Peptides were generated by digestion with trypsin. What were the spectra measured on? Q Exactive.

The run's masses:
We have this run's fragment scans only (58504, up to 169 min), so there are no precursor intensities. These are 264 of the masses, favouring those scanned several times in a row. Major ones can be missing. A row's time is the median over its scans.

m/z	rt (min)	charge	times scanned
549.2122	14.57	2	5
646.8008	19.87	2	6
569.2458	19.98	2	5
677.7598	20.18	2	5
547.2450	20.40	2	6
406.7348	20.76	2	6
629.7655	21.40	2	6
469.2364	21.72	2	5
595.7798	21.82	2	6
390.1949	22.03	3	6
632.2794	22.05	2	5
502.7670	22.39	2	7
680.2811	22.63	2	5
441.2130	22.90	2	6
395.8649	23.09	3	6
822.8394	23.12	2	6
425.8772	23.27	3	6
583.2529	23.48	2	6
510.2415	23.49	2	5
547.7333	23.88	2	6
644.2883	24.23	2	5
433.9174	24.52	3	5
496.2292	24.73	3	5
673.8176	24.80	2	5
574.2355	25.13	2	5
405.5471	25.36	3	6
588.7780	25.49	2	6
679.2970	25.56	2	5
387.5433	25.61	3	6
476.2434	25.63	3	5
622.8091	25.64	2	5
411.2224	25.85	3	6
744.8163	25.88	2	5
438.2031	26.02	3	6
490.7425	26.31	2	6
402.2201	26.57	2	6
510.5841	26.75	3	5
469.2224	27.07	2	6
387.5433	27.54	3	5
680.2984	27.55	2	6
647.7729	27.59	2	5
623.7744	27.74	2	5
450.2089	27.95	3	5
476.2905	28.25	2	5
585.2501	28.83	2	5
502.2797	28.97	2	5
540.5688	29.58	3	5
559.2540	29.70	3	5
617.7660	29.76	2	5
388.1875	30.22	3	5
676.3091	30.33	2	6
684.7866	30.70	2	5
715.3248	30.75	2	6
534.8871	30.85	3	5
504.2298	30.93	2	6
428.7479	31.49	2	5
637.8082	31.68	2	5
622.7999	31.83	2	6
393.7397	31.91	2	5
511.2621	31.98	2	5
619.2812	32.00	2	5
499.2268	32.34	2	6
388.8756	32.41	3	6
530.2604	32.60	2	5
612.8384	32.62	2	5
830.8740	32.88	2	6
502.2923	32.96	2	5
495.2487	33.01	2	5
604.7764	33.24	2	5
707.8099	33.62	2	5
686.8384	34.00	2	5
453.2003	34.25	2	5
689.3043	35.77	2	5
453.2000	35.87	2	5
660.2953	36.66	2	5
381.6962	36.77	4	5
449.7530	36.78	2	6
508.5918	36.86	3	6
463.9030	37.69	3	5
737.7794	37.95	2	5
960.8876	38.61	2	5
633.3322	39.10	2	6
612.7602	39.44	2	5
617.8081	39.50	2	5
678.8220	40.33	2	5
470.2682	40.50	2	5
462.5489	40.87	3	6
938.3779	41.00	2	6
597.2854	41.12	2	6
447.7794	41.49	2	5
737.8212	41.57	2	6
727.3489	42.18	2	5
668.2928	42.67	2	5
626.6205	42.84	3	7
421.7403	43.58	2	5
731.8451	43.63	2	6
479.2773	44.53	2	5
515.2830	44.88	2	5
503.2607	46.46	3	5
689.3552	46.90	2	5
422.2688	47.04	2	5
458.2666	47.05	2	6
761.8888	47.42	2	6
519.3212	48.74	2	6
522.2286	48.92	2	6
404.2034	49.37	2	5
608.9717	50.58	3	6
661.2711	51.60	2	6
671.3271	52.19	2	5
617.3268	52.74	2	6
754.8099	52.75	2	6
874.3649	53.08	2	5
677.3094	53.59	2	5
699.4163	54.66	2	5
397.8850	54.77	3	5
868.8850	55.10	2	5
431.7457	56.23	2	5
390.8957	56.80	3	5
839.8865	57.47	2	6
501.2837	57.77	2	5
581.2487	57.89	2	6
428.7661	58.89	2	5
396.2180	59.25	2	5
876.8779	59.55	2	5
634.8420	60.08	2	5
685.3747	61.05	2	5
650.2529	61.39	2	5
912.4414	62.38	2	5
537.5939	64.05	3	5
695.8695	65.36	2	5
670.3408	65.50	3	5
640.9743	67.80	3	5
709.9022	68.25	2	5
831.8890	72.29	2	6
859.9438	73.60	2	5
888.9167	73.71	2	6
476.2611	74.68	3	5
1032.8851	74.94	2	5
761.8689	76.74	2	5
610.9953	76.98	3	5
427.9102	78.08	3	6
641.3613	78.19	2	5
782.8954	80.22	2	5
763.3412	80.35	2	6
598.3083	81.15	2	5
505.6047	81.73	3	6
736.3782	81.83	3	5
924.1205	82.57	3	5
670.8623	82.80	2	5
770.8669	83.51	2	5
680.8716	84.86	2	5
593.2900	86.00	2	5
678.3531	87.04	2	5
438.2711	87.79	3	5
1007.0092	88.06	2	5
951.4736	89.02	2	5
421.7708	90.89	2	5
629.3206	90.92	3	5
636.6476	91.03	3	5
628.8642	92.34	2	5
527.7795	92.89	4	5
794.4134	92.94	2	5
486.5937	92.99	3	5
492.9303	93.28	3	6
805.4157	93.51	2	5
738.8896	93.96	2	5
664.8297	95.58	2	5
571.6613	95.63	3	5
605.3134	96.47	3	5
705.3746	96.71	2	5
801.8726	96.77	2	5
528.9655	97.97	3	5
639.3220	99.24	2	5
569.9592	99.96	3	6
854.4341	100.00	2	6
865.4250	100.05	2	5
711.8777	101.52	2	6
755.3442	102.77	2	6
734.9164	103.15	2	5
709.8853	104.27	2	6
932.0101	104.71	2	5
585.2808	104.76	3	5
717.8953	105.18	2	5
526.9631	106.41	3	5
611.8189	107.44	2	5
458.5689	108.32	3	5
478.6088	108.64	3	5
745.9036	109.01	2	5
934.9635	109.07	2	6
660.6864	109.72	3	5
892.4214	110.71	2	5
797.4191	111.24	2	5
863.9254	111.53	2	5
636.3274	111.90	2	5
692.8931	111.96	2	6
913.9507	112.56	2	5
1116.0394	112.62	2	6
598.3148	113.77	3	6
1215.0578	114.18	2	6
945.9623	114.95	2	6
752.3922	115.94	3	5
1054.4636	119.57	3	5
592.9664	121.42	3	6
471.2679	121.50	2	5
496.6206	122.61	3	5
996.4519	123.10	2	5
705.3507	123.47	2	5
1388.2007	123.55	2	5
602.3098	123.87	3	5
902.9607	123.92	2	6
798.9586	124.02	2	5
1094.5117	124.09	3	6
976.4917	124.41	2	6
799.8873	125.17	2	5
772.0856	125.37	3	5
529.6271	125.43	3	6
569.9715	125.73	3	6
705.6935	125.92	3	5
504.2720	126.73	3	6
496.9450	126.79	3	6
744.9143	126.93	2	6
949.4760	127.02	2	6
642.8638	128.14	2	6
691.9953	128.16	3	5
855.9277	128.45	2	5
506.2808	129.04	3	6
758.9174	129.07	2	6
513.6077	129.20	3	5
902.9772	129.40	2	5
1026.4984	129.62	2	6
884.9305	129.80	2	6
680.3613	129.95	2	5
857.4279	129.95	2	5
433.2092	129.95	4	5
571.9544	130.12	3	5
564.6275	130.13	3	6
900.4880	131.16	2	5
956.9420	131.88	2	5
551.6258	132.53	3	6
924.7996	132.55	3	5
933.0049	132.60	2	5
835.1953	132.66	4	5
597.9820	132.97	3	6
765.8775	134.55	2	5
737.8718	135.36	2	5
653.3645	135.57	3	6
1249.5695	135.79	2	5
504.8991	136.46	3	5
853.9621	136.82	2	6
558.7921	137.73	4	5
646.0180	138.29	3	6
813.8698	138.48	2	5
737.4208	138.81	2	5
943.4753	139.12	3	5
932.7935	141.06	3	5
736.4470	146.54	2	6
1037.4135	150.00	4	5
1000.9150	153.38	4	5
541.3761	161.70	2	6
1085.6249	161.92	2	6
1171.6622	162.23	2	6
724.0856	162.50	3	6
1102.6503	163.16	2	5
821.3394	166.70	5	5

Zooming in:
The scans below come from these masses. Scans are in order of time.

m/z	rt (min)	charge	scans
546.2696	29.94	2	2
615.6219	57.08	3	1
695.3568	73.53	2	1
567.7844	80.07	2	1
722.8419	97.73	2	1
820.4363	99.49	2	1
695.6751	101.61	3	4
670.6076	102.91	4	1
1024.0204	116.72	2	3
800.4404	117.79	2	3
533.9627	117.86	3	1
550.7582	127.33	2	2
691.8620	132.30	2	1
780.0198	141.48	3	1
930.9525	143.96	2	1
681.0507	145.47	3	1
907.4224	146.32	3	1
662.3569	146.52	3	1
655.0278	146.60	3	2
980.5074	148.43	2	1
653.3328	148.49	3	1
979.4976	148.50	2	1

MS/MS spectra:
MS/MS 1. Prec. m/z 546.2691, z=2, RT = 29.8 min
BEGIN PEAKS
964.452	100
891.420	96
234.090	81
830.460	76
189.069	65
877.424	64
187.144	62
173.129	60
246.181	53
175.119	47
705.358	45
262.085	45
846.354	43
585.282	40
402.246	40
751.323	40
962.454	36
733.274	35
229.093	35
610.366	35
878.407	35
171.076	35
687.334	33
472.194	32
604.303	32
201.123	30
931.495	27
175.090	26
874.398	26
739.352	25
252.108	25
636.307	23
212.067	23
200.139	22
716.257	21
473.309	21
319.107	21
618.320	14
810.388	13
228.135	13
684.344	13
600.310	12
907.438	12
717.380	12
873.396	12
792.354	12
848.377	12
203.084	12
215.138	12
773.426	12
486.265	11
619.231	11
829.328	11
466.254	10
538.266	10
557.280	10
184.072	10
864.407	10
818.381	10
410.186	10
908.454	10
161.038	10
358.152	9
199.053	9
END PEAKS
Peak labels:
246.181 → y2
473.309 → y4
610.366 → y5
773.426 → y6
830.460 → y7
931.495 → y8
466.254 → y8^2
262.085 → b2
319.107 → b3
619.231 → b5
733.274 → b6
846.354 → b7
829.328 → b7-NH3
234.090 → a2
358.152 → internal GYH
472.194 → internal GYHN
Possible sequences: {"C(+57.02)TGYHNIVK": "almost certain"}

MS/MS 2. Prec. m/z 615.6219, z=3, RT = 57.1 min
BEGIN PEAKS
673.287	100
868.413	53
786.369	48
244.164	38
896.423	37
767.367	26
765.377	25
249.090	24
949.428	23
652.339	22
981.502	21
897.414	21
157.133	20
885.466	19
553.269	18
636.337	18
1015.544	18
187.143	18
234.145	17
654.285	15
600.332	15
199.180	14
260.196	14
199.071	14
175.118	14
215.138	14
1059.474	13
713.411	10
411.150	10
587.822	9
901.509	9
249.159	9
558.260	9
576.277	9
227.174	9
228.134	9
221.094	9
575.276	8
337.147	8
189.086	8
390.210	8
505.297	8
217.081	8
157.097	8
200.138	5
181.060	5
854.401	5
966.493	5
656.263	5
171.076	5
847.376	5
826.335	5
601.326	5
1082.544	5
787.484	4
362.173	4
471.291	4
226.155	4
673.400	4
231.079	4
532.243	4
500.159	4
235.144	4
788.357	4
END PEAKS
Peak labels:
234.145 → y2
505.297 → y4
636.337 → y5
765.377 → y6
896.423 → y7
1059.474 → y8
558.260 → b5
673.287 → b6
337.147 → b6^2
786.369 → b7
949.428 → b8
656.263 → b6-NH3
532.243 → internal EMKE(+14.02)
Possible sequences: {"TREGNDLYMEMKE(+14.02)SK": "about even", "TREGNDLYMEMK(+14.02)ESK": "about even"}
Too few site-determining ions to place the modification firmly.

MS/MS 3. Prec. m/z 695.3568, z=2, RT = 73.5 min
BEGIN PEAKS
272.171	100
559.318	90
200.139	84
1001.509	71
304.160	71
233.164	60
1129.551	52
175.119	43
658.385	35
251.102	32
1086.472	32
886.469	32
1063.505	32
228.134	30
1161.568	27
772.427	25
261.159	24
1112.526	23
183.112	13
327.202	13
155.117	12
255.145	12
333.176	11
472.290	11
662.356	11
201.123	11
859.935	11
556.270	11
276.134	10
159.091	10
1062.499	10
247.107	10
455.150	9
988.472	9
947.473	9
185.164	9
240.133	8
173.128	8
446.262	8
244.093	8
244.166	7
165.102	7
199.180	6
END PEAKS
Peak labels:
175.119 → y1
272.171 → y2
472.290 → y4
559.318 → y5
658.385 → y6
772.427 → y7
886.469 → y8
1129.551 → y10
261.159 → b2
255.145 → y2-NH3
1112.526 → y10-NH3
556.270 → y10-H2O^2
233.164 → a2
173.128 → internal SI-CO
183.112 → internal SI-H2O
201.123 → internal SI
244.093 → internal QD
276.134 → internal FQ
Possible sequences: {"LFQDNNVSSIPR": "almost certain"}

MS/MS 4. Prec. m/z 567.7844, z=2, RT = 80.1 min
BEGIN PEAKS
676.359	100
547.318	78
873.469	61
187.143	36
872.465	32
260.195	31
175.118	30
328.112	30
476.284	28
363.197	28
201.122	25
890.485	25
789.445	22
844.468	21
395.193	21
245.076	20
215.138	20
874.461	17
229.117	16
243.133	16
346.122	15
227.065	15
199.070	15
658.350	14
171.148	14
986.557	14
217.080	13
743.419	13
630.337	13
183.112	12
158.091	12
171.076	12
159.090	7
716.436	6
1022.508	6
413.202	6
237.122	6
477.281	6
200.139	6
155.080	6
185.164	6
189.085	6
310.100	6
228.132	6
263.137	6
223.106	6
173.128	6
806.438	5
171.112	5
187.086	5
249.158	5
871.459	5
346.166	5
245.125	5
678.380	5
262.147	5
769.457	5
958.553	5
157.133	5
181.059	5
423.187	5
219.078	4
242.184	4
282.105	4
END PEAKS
Peak labels:
175.118 → y1
262.147 → y2
363.197 → y3
476.284 → y4
547.318 → y5
676.359 → y6
789.445 → y7
890.485 → y8
245.076 → b2
346.122 → b3
158.091 → y1-NH3
245.125 → y2-NH3
346.166 → y3-NH3
658.350 → y6-H2O
873.469 → y8-NH3
227.065 → b2-H2O
328.112 → b3-H2O
217.080 → a2
171.076 → internal TS-H2O
187.143 → internal TI-CO
189.085 → internal TS
215.138 → internal TI
243.133 → internal IE
Possible sequences: {"EDTIEALTSR": "almost certain"}

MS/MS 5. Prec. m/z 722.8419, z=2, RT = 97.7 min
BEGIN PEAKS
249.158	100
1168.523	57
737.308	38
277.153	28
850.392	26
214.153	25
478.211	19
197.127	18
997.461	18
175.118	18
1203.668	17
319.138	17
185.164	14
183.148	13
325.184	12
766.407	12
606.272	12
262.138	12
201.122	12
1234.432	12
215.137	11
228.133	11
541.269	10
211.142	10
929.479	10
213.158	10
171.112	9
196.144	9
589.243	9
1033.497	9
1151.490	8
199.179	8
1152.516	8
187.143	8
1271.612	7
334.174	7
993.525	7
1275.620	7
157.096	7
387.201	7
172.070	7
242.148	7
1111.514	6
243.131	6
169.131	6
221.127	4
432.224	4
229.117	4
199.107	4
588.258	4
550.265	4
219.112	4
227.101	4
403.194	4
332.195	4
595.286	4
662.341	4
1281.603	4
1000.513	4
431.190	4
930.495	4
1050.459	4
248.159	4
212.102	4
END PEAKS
Peak labels:
262.138 → y2
478.211 → y4
606.272 → y5
737.308 → y6
850.392 → y7
997.461 → y8
1168.523 → y10
1281.603 → y11
277.153 → b2
334.174 → b3
595.286 → b5
588.258 → y5-H2O
589.243 → y5-NH3
1151.490 → y10-NH3
431.190 → b4-NH3
249.158 → a2
171.112 → internal LG
172.070 → internal GN
319.138 → internal GNF
432.224 → internal LGNF
Possible sequences: {"YLGNFIMQSEDK": "almost certain"}

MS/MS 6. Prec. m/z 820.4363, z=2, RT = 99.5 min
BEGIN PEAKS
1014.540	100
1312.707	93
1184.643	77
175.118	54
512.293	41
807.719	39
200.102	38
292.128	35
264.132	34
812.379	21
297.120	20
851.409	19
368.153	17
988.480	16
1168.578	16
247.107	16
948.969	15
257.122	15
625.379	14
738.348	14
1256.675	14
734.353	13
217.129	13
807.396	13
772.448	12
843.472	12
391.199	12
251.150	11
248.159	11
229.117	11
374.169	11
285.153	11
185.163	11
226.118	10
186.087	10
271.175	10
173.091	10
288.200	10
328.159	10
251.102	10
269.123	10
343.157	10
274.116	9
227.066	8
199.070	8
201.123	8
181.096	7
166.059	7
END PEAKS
Peak labels:
175.118 → y1
288.200 → y2
512.293 → y4
625.379 → y5
772.448 → y6
843.472 → y7
1014.540 → y9
1184.643 → y11
1312.707 → y13
200.102 → b3
328.159 → b4
271.175 → y2-NH3
368.153 → b5-NH3
851.409 → b11-NH3
186.087 → internal QG
201.123 → internal LS
251.150 → internal HI
257.122 → internal AQG
285.153 → internal LGN
Possible sequences: {"GAAQGAGLGNAFLSHIR": "almost certain"}

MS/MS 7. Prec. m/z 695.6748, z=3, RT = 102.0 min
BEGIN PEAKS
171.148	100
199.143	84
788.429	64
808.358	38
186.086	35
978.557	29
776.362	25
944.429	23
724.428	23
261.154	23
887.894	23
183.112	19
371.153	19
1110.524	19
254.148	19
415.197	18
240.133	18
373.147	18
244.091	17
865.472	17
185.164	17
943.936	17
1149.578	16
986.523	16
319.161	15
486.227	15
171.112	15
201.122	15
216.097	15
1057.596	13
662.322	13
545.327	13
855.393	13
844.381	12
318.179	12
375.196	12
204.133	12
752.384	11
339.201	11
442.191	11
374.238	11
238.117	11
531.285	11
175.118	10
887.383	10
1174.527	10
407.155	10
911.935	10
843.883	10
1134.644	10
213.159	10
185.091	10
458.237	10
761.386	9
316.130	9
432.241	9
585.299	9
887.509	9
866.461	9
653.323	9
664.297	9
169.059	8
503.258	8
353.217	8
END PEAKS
Peak labels:
261.154 → y2
375.196 → y3
531.285 → y5
662.322 → y6
761.386 → y7
808.358 → y15^2
843.883 → y16^2
943.936 → y18^2
199.143 → b2
776.362 → y15-CH4SO^2
911.935 → y18-CH4SO^2
171.148 → a2
316.130 → internal APM(+15.99)
844.381 → y16^2 13C
Possible sequences: {"VVISAPSADAPM(+15.99)FVMGVNNK with a sodium ion in place of a proton (+21.982 Da) (unlocalised)": "about even"}

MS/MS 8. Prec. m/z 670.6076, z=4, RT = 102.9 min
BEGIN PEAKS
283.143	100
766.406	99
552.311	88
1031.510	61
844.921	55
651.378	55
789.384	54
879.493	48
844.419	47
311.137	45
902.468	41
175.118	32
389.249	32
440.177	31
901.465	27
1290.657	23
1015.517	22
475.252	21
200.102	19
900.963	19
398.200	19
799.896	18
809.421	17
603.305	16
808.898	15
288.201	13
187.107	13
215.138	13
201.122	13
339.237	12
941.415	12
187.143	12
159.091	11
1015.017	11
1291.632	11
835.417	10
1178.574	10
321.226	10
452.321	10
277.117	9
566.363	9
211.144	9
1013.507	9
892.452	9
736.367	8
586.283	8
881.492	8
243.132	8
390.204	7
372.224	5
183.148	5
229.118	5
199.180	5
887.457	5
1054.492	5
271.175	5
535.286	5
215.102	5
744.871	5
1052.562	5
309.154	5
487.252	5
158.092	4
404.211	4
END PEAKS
Peak labels:
175.118 → y1
288.201 → y2
389.249 → y3
339.237 → b3
452.321 → b4
566.363 → b5
744.871 → b15^2
808.898 → b16^2
844.419 → b17^2
900.963 → b18^2
1015.017 → b20^2
158.092 → y1-NH3
271.175 → y2-NH3
372.224 → y3-NH3
321.226 → b3-H2O
475.252 → b10-H2O^2
799.896 → b16-H2O^2
835.417 → b17-H2O^2
892.452 → b18-NH3^2
398.200 → internal PTQA
844.921 → b17^2 13C
901.465 → b18^2 13C
1015.517 → b20^2 13C
Possible sequences: {"KPIINAGDGTGEHPTQALLDIFTIR picked at isotope +2": "highly likely"}

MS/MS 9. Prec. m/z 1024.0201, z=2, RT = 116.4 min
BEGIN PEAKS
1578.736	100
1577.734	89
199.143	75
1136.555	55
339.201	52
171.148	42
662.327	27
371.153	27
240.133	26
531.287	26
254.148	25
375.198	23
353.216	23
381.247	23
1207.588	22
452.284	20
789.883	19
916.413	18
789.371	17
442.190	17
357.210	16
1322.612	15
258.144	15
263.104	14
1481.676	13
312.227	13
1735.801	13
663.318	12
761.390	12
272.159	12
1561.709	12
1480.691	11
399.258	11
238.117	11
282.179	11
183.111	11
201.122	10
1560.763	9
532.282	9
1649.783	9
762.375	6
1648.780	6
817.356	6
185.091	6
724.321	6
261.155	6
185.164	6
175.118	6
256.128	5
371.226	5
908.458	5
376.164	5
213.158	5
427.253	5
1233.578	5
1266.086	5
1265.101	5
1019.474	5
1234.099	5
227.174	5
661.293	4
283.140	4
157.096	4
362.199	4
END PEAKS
Peak labels:
261.155 → y2
375.198 → y3
531.287 → y5
662.327 → y6
761.390 → y7
908.458 → y8
1136.555 → y10
1207.588 → y11
1322.612 → y12
1480.691 → y14
1577.734 → y15
789.371 → y15^2
1648.780 → y16
1735.801 → y17
199.143 → b2
312.227 → b3
399.258 → b4
381.247 → b4-H2O
452.284 → b5-H2O
171.148 → a2
157.096 → internal GV
183.111 → internal IS-H2O
185.091 → internal PS
185.164 → internal VI-CO
201.122 → internal IS
213.158 → internal VI
238.117 → internal SAP-H2O
254.148 → internal ISA-H2O
256.128 → internal SAP
272.159 → internal ISA
371.153 → internal PSAD
371.226 → internal VISA
376.164 → internal PMF
442.190 → internal PSADA
1578.736 → y15 13C
1649.783 → y16 13C
Possible sequences: {"VVISAPSADAPMFVMGVNNK": "almost certain"}

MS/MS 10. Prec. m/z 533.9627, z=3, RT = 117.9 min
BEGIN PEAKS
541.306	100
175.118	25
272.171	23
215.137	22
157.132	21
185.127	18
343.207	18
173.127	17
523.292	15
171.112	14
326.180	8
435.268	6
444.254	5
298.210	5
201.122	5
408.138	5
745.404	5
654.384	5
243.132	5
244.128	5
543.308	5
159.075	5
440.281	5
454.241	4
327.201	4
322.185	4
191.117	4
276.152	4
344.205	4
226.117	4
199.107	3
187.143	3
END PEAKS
Peak labels:
175.118 → y1
343.207 → y3
444.254 → y4
541.306 → y5
185.127 → b2
298.210 → b3
440.281 → b5
654.384 → b7
326.180 → y3-NH3
523.292 → y5-H2O
157.132 → a2
171.112 → internal AV
199.107 → internal PT
408.138 → internal DEY
Possible sequences: {"ALIAAVDEYIPTPAR": "almost certain"}

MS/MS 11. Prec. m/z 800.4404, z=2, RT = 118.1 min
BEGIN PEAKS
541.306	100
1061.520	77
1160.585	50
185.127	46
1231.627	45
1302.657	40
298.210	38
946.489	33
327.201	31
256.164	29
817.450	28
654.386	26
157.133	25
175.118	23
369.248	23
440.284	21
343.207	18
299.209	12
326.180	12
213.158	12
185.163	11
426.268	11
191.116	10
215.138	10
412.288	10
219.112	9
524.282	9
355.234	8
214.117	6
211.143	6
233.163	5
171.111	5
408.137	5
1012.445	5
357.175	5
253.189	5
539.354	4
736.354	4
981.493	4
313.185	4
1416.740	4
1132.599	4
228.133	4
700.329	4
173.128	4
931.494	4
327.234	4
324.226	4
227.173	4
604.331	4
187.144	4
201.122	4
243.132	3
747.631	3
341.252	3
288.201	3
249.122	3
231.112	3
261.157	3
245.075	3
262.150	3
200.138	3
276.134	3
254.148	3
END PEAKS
Same neutral mass as scan 10, at another charge and at about the same time. The peaks in common include that scan's b2, b3, b5, b7, y1, y3 and y5.
Peak labels:
175.118 → y1
343.207 → y3
541.306 → y5
817.450 → y7
1061.520 → y9
1160.585 → y10
1231.627 → y11
1302.657 → y12
185.127 → b2
298.210 → b3
369.248 → b4
440.284 → b5
539.354 → b6
654.386 → b7
946.489 → b9
326.180 → y3-NH3
524.282 → y5-NH3
157.133 → a2
341.252 → a4
412.288 → a5
171.111 → internal AV
211.143 → internal IP
227.173 → internal LI
245.075 → internal DE
256.164 → internal IAA
355.234 → internal IAAV
357.175 → internal AAVD
408.137 → internal DEY
Possible sequences: {"ALIAAVDEYIPTPAR": "almost certain"}

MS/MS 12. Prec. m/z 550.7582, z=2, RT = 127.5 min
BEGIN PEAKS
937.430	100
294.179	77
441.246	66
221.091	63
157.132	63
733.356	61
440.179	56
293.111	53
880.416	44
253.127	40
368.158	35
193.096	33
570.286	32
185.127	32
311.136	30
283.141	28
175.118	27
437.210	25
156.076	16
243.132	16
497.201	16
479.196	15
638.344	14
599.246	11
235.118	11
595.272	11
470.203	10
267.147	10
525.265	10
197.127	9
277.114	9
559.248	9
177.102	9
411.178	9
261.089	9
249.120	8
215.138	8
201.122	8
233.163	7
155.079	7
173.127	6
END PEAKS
Peak labels:
294.179 → y2
441.246 → y3
570.286 → y4
733.356 → y5
880.416 → y6
937.430 → y7
221.091 → b2
368.158 → b3
193.096 → a2
249.120 → internal EF-CO
277.114 → internal EF
283.141 → internal FY-CO
293.111 → internal YE
311.136 → internal FY
440.179 → internal FYE
497.201 → internal GFYE
Possible sequences: {"YGFYEFFK": "almost certain"}

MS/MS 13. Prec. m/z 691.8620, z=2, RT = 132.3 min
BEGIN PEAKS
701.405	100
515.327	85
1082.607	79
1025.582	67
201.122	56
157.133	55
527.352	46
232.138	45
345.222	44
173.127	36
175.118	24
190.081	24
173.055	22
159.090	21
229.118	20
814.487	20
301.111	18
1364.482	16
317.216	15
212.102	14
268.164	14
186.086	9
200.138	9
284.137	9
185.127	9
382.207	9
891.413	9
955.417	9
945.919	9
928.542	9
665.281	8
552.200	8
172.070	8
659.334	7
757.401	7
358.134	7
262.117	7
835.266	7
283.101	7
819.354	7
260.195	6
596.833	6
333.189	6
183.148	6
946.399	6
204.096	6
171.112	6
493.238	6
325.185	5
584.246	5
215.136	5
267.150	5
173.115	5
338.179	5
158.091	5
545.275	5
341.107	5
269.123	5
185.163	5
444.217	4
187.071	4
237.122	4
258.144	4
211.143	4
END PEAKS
Peak labels:
175.118 → y1
232.138 → y2
345.222 → y3
515.327 → y5
701.405 → y6
814.487 → y7
1025.582 → y9
1082.607 → y10
173.055 → b2
301.111 → b3
358.134 → b4
158.091 → y1-NH3
283.101 → b3-H2O
341.107 → b4-NH3
552.200 → b6-NH3
665.281 → b7-NH3
171.112 → internal GI
186.086 → internal GQ
212.102 → internal PN
269.123 → internal GPN
325.185 → internal PNL
382.207 → internal GPNL
159.090 → Imm-W
Possible sequences: {"N(+0.98)GQGPNLWGIIGR": "highly likely"}

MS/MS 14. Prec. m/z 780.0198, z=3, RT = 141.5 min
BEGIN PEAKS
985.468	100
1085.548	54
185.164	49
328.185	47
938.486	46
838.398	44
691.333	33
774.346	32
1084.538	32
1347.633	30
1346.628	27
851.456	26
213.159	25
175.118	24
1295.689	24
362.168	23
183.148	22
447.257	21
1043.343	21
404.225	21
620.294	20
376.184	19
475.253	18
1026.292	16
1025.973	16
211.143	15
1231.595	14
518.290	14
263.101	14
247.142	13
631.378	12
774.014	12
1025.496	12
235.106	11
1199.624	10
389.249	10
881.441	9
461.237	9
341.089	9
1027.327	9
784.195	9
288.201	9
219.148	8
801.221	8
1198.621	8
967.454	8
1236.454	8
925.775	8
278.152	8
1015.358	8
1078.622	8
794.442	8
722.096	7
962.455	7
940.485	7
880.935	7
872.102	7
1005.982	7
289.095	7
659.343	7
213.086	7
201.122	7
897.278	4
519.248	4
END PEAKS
Peak labels:
175.118 → y1
288.201 → y2
389.249 → y3
518.290 → y4
631.378 → y5
794.442 → y6
851.456 → y7
938.486 → y8
1085.548 → y9
1295.689 → y11
880.935 → y15^2
289.095 → b2
1043.343 → b8
461.237 → y8-NH3^2
1236.454 → b10-NH3
1015.358 → a8
774.014 → precursor-H2O^3
774.346 → precursor-NH3^3
362.168 → internal LE(+21.98)P
475.253 → internal LE(+21.98)PL
881.441 → y15^2 13C
Possible sequences: {"QC(+57.02)C(+57.02)ESNLEPLFSGYIETLR with a sodium ion in place of a proton (+21.982 Da) (unlocalised)": "highly likely"}

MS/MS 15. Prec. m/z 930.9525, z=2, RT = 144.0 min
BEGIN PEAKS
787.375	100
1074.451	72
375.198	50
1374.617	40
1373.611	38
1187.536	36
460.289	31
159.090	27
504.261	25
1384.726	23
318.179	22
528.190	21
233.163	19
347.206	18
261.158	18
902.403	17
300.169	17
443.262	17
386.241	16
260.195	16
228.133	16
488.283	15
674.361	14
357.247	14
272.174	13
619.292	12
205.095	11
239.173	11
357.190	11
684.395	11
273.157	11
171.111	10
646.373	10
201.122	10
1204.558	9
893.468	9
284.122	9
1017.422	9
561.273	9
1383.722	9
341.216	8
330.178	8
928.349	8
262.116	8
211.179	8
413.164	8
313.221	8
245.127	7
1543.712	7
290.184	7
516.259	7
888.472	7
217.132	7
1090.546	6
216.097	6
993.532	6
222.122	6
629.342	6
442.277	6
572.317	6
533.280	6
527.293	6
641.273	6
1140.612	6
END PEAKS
Peak labels:
260.195 → y2
504.261 → y4
619.292 → y5
787.375 → y7
902.403 → y8
1017.422 → y9
1074.451 → y10
1187.536 → y11
1373.611 → y12
1543.712 → y14
171.111 → b2
318.179 → b3
375.198 → b4
488.283 → b5
674.361 → b6
300.169 → b3-H2O
357.190 → b4-H2O
290.184 → a3
347.206 → a4
460.289 → a5
205.095 → internal FG
233.163 → internal LF-CO
261.158 → internal LF
284.122 → internal DPA
413.164 → internal PADE
528.190 → internal PADED
641.273 → internal PADEDL
159.090 → Imm-W
1374.617 → y12 13C
Possible sequences: {"GLFGIWLGDDPADEDLK": "almost certain"}

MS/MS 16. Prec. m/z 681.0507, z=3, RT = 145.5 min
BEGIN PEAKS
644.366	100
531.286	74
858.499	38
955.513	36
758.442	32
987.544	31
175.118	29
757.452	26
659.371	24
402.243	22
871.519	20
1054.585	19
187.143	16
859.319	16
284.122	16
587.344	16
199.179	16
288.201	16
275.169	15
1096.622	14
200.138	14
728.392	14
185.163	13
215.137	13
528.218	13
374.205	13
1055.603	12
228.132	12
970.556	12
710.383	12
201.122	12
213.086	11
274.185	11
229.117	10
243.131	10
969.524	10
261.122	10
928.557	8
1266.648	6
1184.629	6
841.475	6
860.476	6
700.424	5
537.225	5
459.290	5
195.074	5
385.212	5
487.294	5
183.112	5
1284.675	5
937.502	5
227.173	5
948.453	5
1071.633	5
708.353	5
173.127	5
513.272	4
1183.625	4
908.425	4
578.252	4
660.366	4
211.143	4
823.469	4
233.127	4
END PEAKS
Peak labels: no assignments
Possible sequences: no reliable match

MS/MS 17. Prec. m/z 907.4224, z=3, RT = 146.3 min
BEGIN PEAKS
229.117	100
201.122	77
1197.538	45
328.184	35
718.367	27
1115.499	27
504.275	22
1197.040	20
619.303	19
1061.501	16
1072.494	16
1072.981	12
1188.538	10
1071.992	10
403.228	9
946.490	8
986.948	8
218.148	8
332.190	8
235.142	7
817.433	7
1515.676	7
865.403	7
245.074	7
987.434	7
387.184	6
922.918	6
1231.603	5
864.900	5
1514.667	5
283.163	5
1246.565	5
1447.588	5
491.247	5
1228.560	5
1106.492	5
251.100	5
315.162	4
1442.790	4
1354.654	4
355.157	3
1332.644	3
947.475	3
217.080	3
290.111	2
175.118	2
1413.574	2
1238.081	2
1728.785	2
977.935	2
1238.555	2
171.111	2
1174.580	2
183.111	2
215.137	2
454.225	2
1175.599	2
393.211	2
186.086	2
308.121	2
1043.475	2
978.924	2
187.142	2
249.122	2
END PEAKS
Peak labels:
1728.785 → y15
864.900 → y15^2
986.948 → y17^2
1043.475 → y18^2
1071.992 → y19^2
1115.499 → y20^2
1197.040 → y21^2
1246.565 → y22^2
229.117 → b2
328.184 → b3
491.247 → b4
1174.580 → y10-H2O
1231.603 → y11-H2O
977.935 → y17-H2O^2
1106.492 → y20-H2O^2
1188.538 → y21-NH3^2
201.122 → a2
171.111 → internal GL
217.080 → internal DT
245.074 → internal ED
251.100 → internal YS
290.111 → internal YSG-H2O
308.121 → internal YSG
387.184 → internal SGLE
865.403 → y15^2 13C
1072.494 → y19^2 13C
1197.538 → y21^2 13C
Possible sequences: {"DLVYSGLEDTM(+15.99)CKGMQETVETARK": "more likely than not", "DLVYSGLEDTMCKGM(+15.99)QETVETARK": "less likely"}
Too few site-determining ions to place the modification firmly.

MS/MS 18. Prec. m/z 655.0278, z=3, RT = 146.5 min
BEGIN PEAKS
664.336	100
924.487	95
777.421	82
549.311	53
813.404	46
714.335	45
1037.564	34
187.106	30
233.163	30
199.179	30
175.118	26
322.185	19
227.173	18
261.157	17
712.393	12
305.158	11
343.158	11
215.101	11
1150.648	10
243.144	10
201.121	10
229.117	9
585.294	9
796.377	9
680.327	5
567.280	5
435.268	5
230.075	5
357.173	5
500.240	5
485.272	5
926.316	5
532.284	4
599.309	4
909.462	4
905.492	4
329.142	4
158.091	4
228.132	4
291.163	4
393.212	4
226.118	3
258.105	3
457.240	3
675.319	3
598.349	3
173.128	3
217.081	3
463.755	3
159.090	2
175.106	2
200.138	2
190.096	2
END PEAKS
Peak labels:
175.118 → y1
322.185 → y2
435.268 → y3
549.311 → y4
664.336 → y5
777.421 → y6
924.487 → y7
1037.564 → y8
1150.648 → y9
215.101 → b2
329.142 → b3
457.240 → b4
585.294 → b5
714.335 → b6
813.404 → b7
158.091 → y1-NH3
305.158 → y2-NH3
532.284 → y4-NH3
567.280 → b5-H2O
796.377 → b7-NH3
909.462 → b8-NH3
187.106 → a2
199.179 → internal LL-CO
200.138 → internal NI-CO
201.121 → internal EV-CO
227.173 → internal LL
228.132 → internal NI
229.117 → internal EV
230.075 → internal DN
233.163 → internal LF-CO
243.144 → internal NK
258.105 → internal QE
261.157 → internal LF
343.158 → internal IDN
357.173 → internal QEV
500.240 → internal NKQE
Possible sequences: {"DVNKQEVLLFIDNIFR": "almost certain"}

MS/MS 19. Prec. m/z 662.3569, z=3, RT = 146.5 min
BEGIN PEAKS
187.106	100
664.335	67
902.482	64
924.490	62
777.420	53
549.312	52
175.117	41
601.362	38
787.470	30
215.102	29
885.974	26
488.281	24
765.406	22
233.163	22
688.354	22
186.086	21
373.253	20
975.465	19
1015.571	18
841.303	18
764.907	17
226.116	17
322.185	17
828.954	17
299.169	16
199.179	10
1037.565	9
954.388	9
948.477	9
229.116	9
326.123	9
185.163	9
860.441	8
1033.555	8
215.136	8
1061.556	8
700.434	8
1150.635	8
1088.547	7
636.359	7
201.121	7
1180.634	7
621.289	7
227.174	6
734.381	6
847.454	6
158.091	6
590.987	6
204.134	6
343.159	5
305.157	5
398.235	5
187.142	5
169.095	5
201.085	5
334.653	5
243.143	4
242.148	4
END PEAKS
Compared with scan 18, the neutral mass is about 21.99 Da heavier. Recurring here: that scan's b2, y1, y2, y4, y5, y6, y7 and y8.
Peak labels:
175.117 → y1
322.185 → y2
549.312 → y4
664.335 → y5
777.420 → y6
924.490 → y7
1037.565 → y8
764.907 → y12^2
828.954 → y13^2
885.974 → y14^2
590.987 → y14^3
215.102 → b2
948.477 → b8
1061.556 → b9
158.091 → y1-NH3
305.157 → y2-NH3
187.106 → a2
1033.555 → a9
199.179 → internal LL-CO
201.121 → internal ID-CO
227.174 → internal LL
229.116 → internal ID
243.143 → internal NK
343.159 → internal IDN
765.406 → y12^2 13C
Possible sequences: {"DVNKQEVLLFIDNIFR with a sodium ion in place of a proton (+21.982 Da); the site is not settled": "highly likely"}

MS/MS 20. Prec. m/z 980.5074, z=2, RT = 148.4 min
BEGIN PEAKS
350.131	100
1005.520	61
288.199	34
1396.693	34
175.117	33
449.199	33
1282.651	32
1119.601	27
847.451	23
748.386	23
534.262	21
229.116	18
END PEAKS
Peak labels:
175.117 → y1
534.262 → y6
748.386 → y8
847.451 → y9
1005.520 → y11
1396.693 → y14
350.131 → b3
449.199 → b4
229.116 → internal ID
Possible sequences: {"DAYVIDYISAVLTGGASSR picked at isotope +2": "highly likely"}

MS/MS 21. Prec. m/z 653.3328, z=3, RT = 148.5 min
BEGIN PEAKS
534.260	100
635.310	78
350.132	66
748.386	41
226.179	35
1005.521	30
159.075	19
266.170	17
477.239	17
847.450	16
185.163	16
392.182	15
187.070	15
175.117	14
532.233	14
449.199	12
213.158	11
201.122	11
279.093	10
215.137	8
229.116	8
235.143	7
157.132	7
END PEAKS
Peak labels:
175.117 → y1
477.239 → y5
534.260 → y6
635.310 → y7
748.386 → y8
847.450 → y9
1005.521 → y11
187.070 → b2
350.132 → b3
449.199 → b4
159.075 → a2
185.163 → internal VI-CO
201.122 → internal IS
213.158 → internal VI
215.137 → internal LT
229.116 → internal ID
279.093 → internal DY
392.182 → internal IDY
Possible sequences: {"DAYVIDYISAVLTGGASSR": "almost certain"}

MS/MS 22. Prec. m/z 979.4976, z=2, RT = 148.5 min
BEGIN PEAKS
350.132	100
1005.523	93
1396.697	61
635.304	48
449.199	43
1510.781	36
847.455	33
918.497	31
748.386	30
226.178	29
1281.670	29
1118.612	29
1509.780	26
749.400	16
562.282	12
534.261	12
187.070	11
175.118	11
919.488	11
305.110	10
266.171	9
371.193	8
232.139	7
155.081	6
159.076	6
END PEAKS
The same neutral mass as scan 21, in a different charge state and at about the same time. Shared peaks include that scan's b3, b4, y1, y6, y7, y8, y9 and y11.
Peak labels:
175.118 → y1
534.261 → y6
635.304 → y7
748.386 → y8
847.455 → y9
918.497 → y10
1005.523 → y11
1118.612 → y12
1281.670 → y13
1396.697 → y14
1509.780 → y15
187.070 → b2
350.132 → b3
449.199 → b4
562.282 → b5
159.076 → a2
1510.781 → y15 13C
Possible sequences: {"DAYVIDYISAVLTGGASSR": "almost certain"}

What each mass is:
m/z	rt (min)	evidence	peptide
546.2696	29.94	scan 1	C(+57.02)TGYHNIVK
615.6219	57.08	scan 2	TREGNDLYMEMKE(+14.02)SK (site uncertain)
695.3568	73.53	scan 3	LFQDNNVSSIPR
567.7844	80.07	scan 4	EDTIEALTSR
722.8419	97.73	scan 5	YLGNFIMQSEDK
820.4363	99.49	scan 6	GAAQGAGLGNAFLSHIR
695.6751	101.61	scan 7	VVISAPSADAPM(+15.99)FVMGVNNK and a sodium ion in place of a proton (+21.982 Da), position not fixed by the fragments (only a guess)
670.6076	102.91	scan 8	KPIINAGDGTGEHPTQALLDIFTIR picked at isotope +2
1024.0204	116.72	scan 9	VVISAPSADAPMFVMGVNNK
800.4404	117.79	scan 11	ALIAAVDEYIPTPAR
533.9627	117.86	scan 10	ALIAAVDEYIPTPAR
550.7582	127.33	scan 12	YGFYEFFK
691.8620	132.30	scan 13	N(+0.98)GQGPNLWGIIGR
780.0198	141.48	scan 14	QC(+57.02)C(+57.02)ESNLEPLFSGYIETLR plus a sodium ion in place of a proton (+21.982 Da), site not determined
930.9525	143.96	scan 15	GLFGIWLGDDPADEDLK
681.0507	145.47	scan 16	not assigned
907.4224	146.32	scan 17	DLVYSGLEDTM(+15.99)CKGMQETVETARK (site uncertain)
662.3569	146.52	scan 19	DVNKQEVLLFIDNIFR, carrying a sodium ion in place of a proton (+21.982 Da) at an undetermined site
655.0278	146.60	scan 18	DVNKQEVLLFIDNIFR
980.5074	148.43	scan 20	DAYVIDYISAVLTGGASSR picked at isotope +2
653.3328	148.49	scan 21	DAYVIDYISAVLTGGASSR
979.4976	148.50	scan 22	DAYVIDYISAVLTGGASSR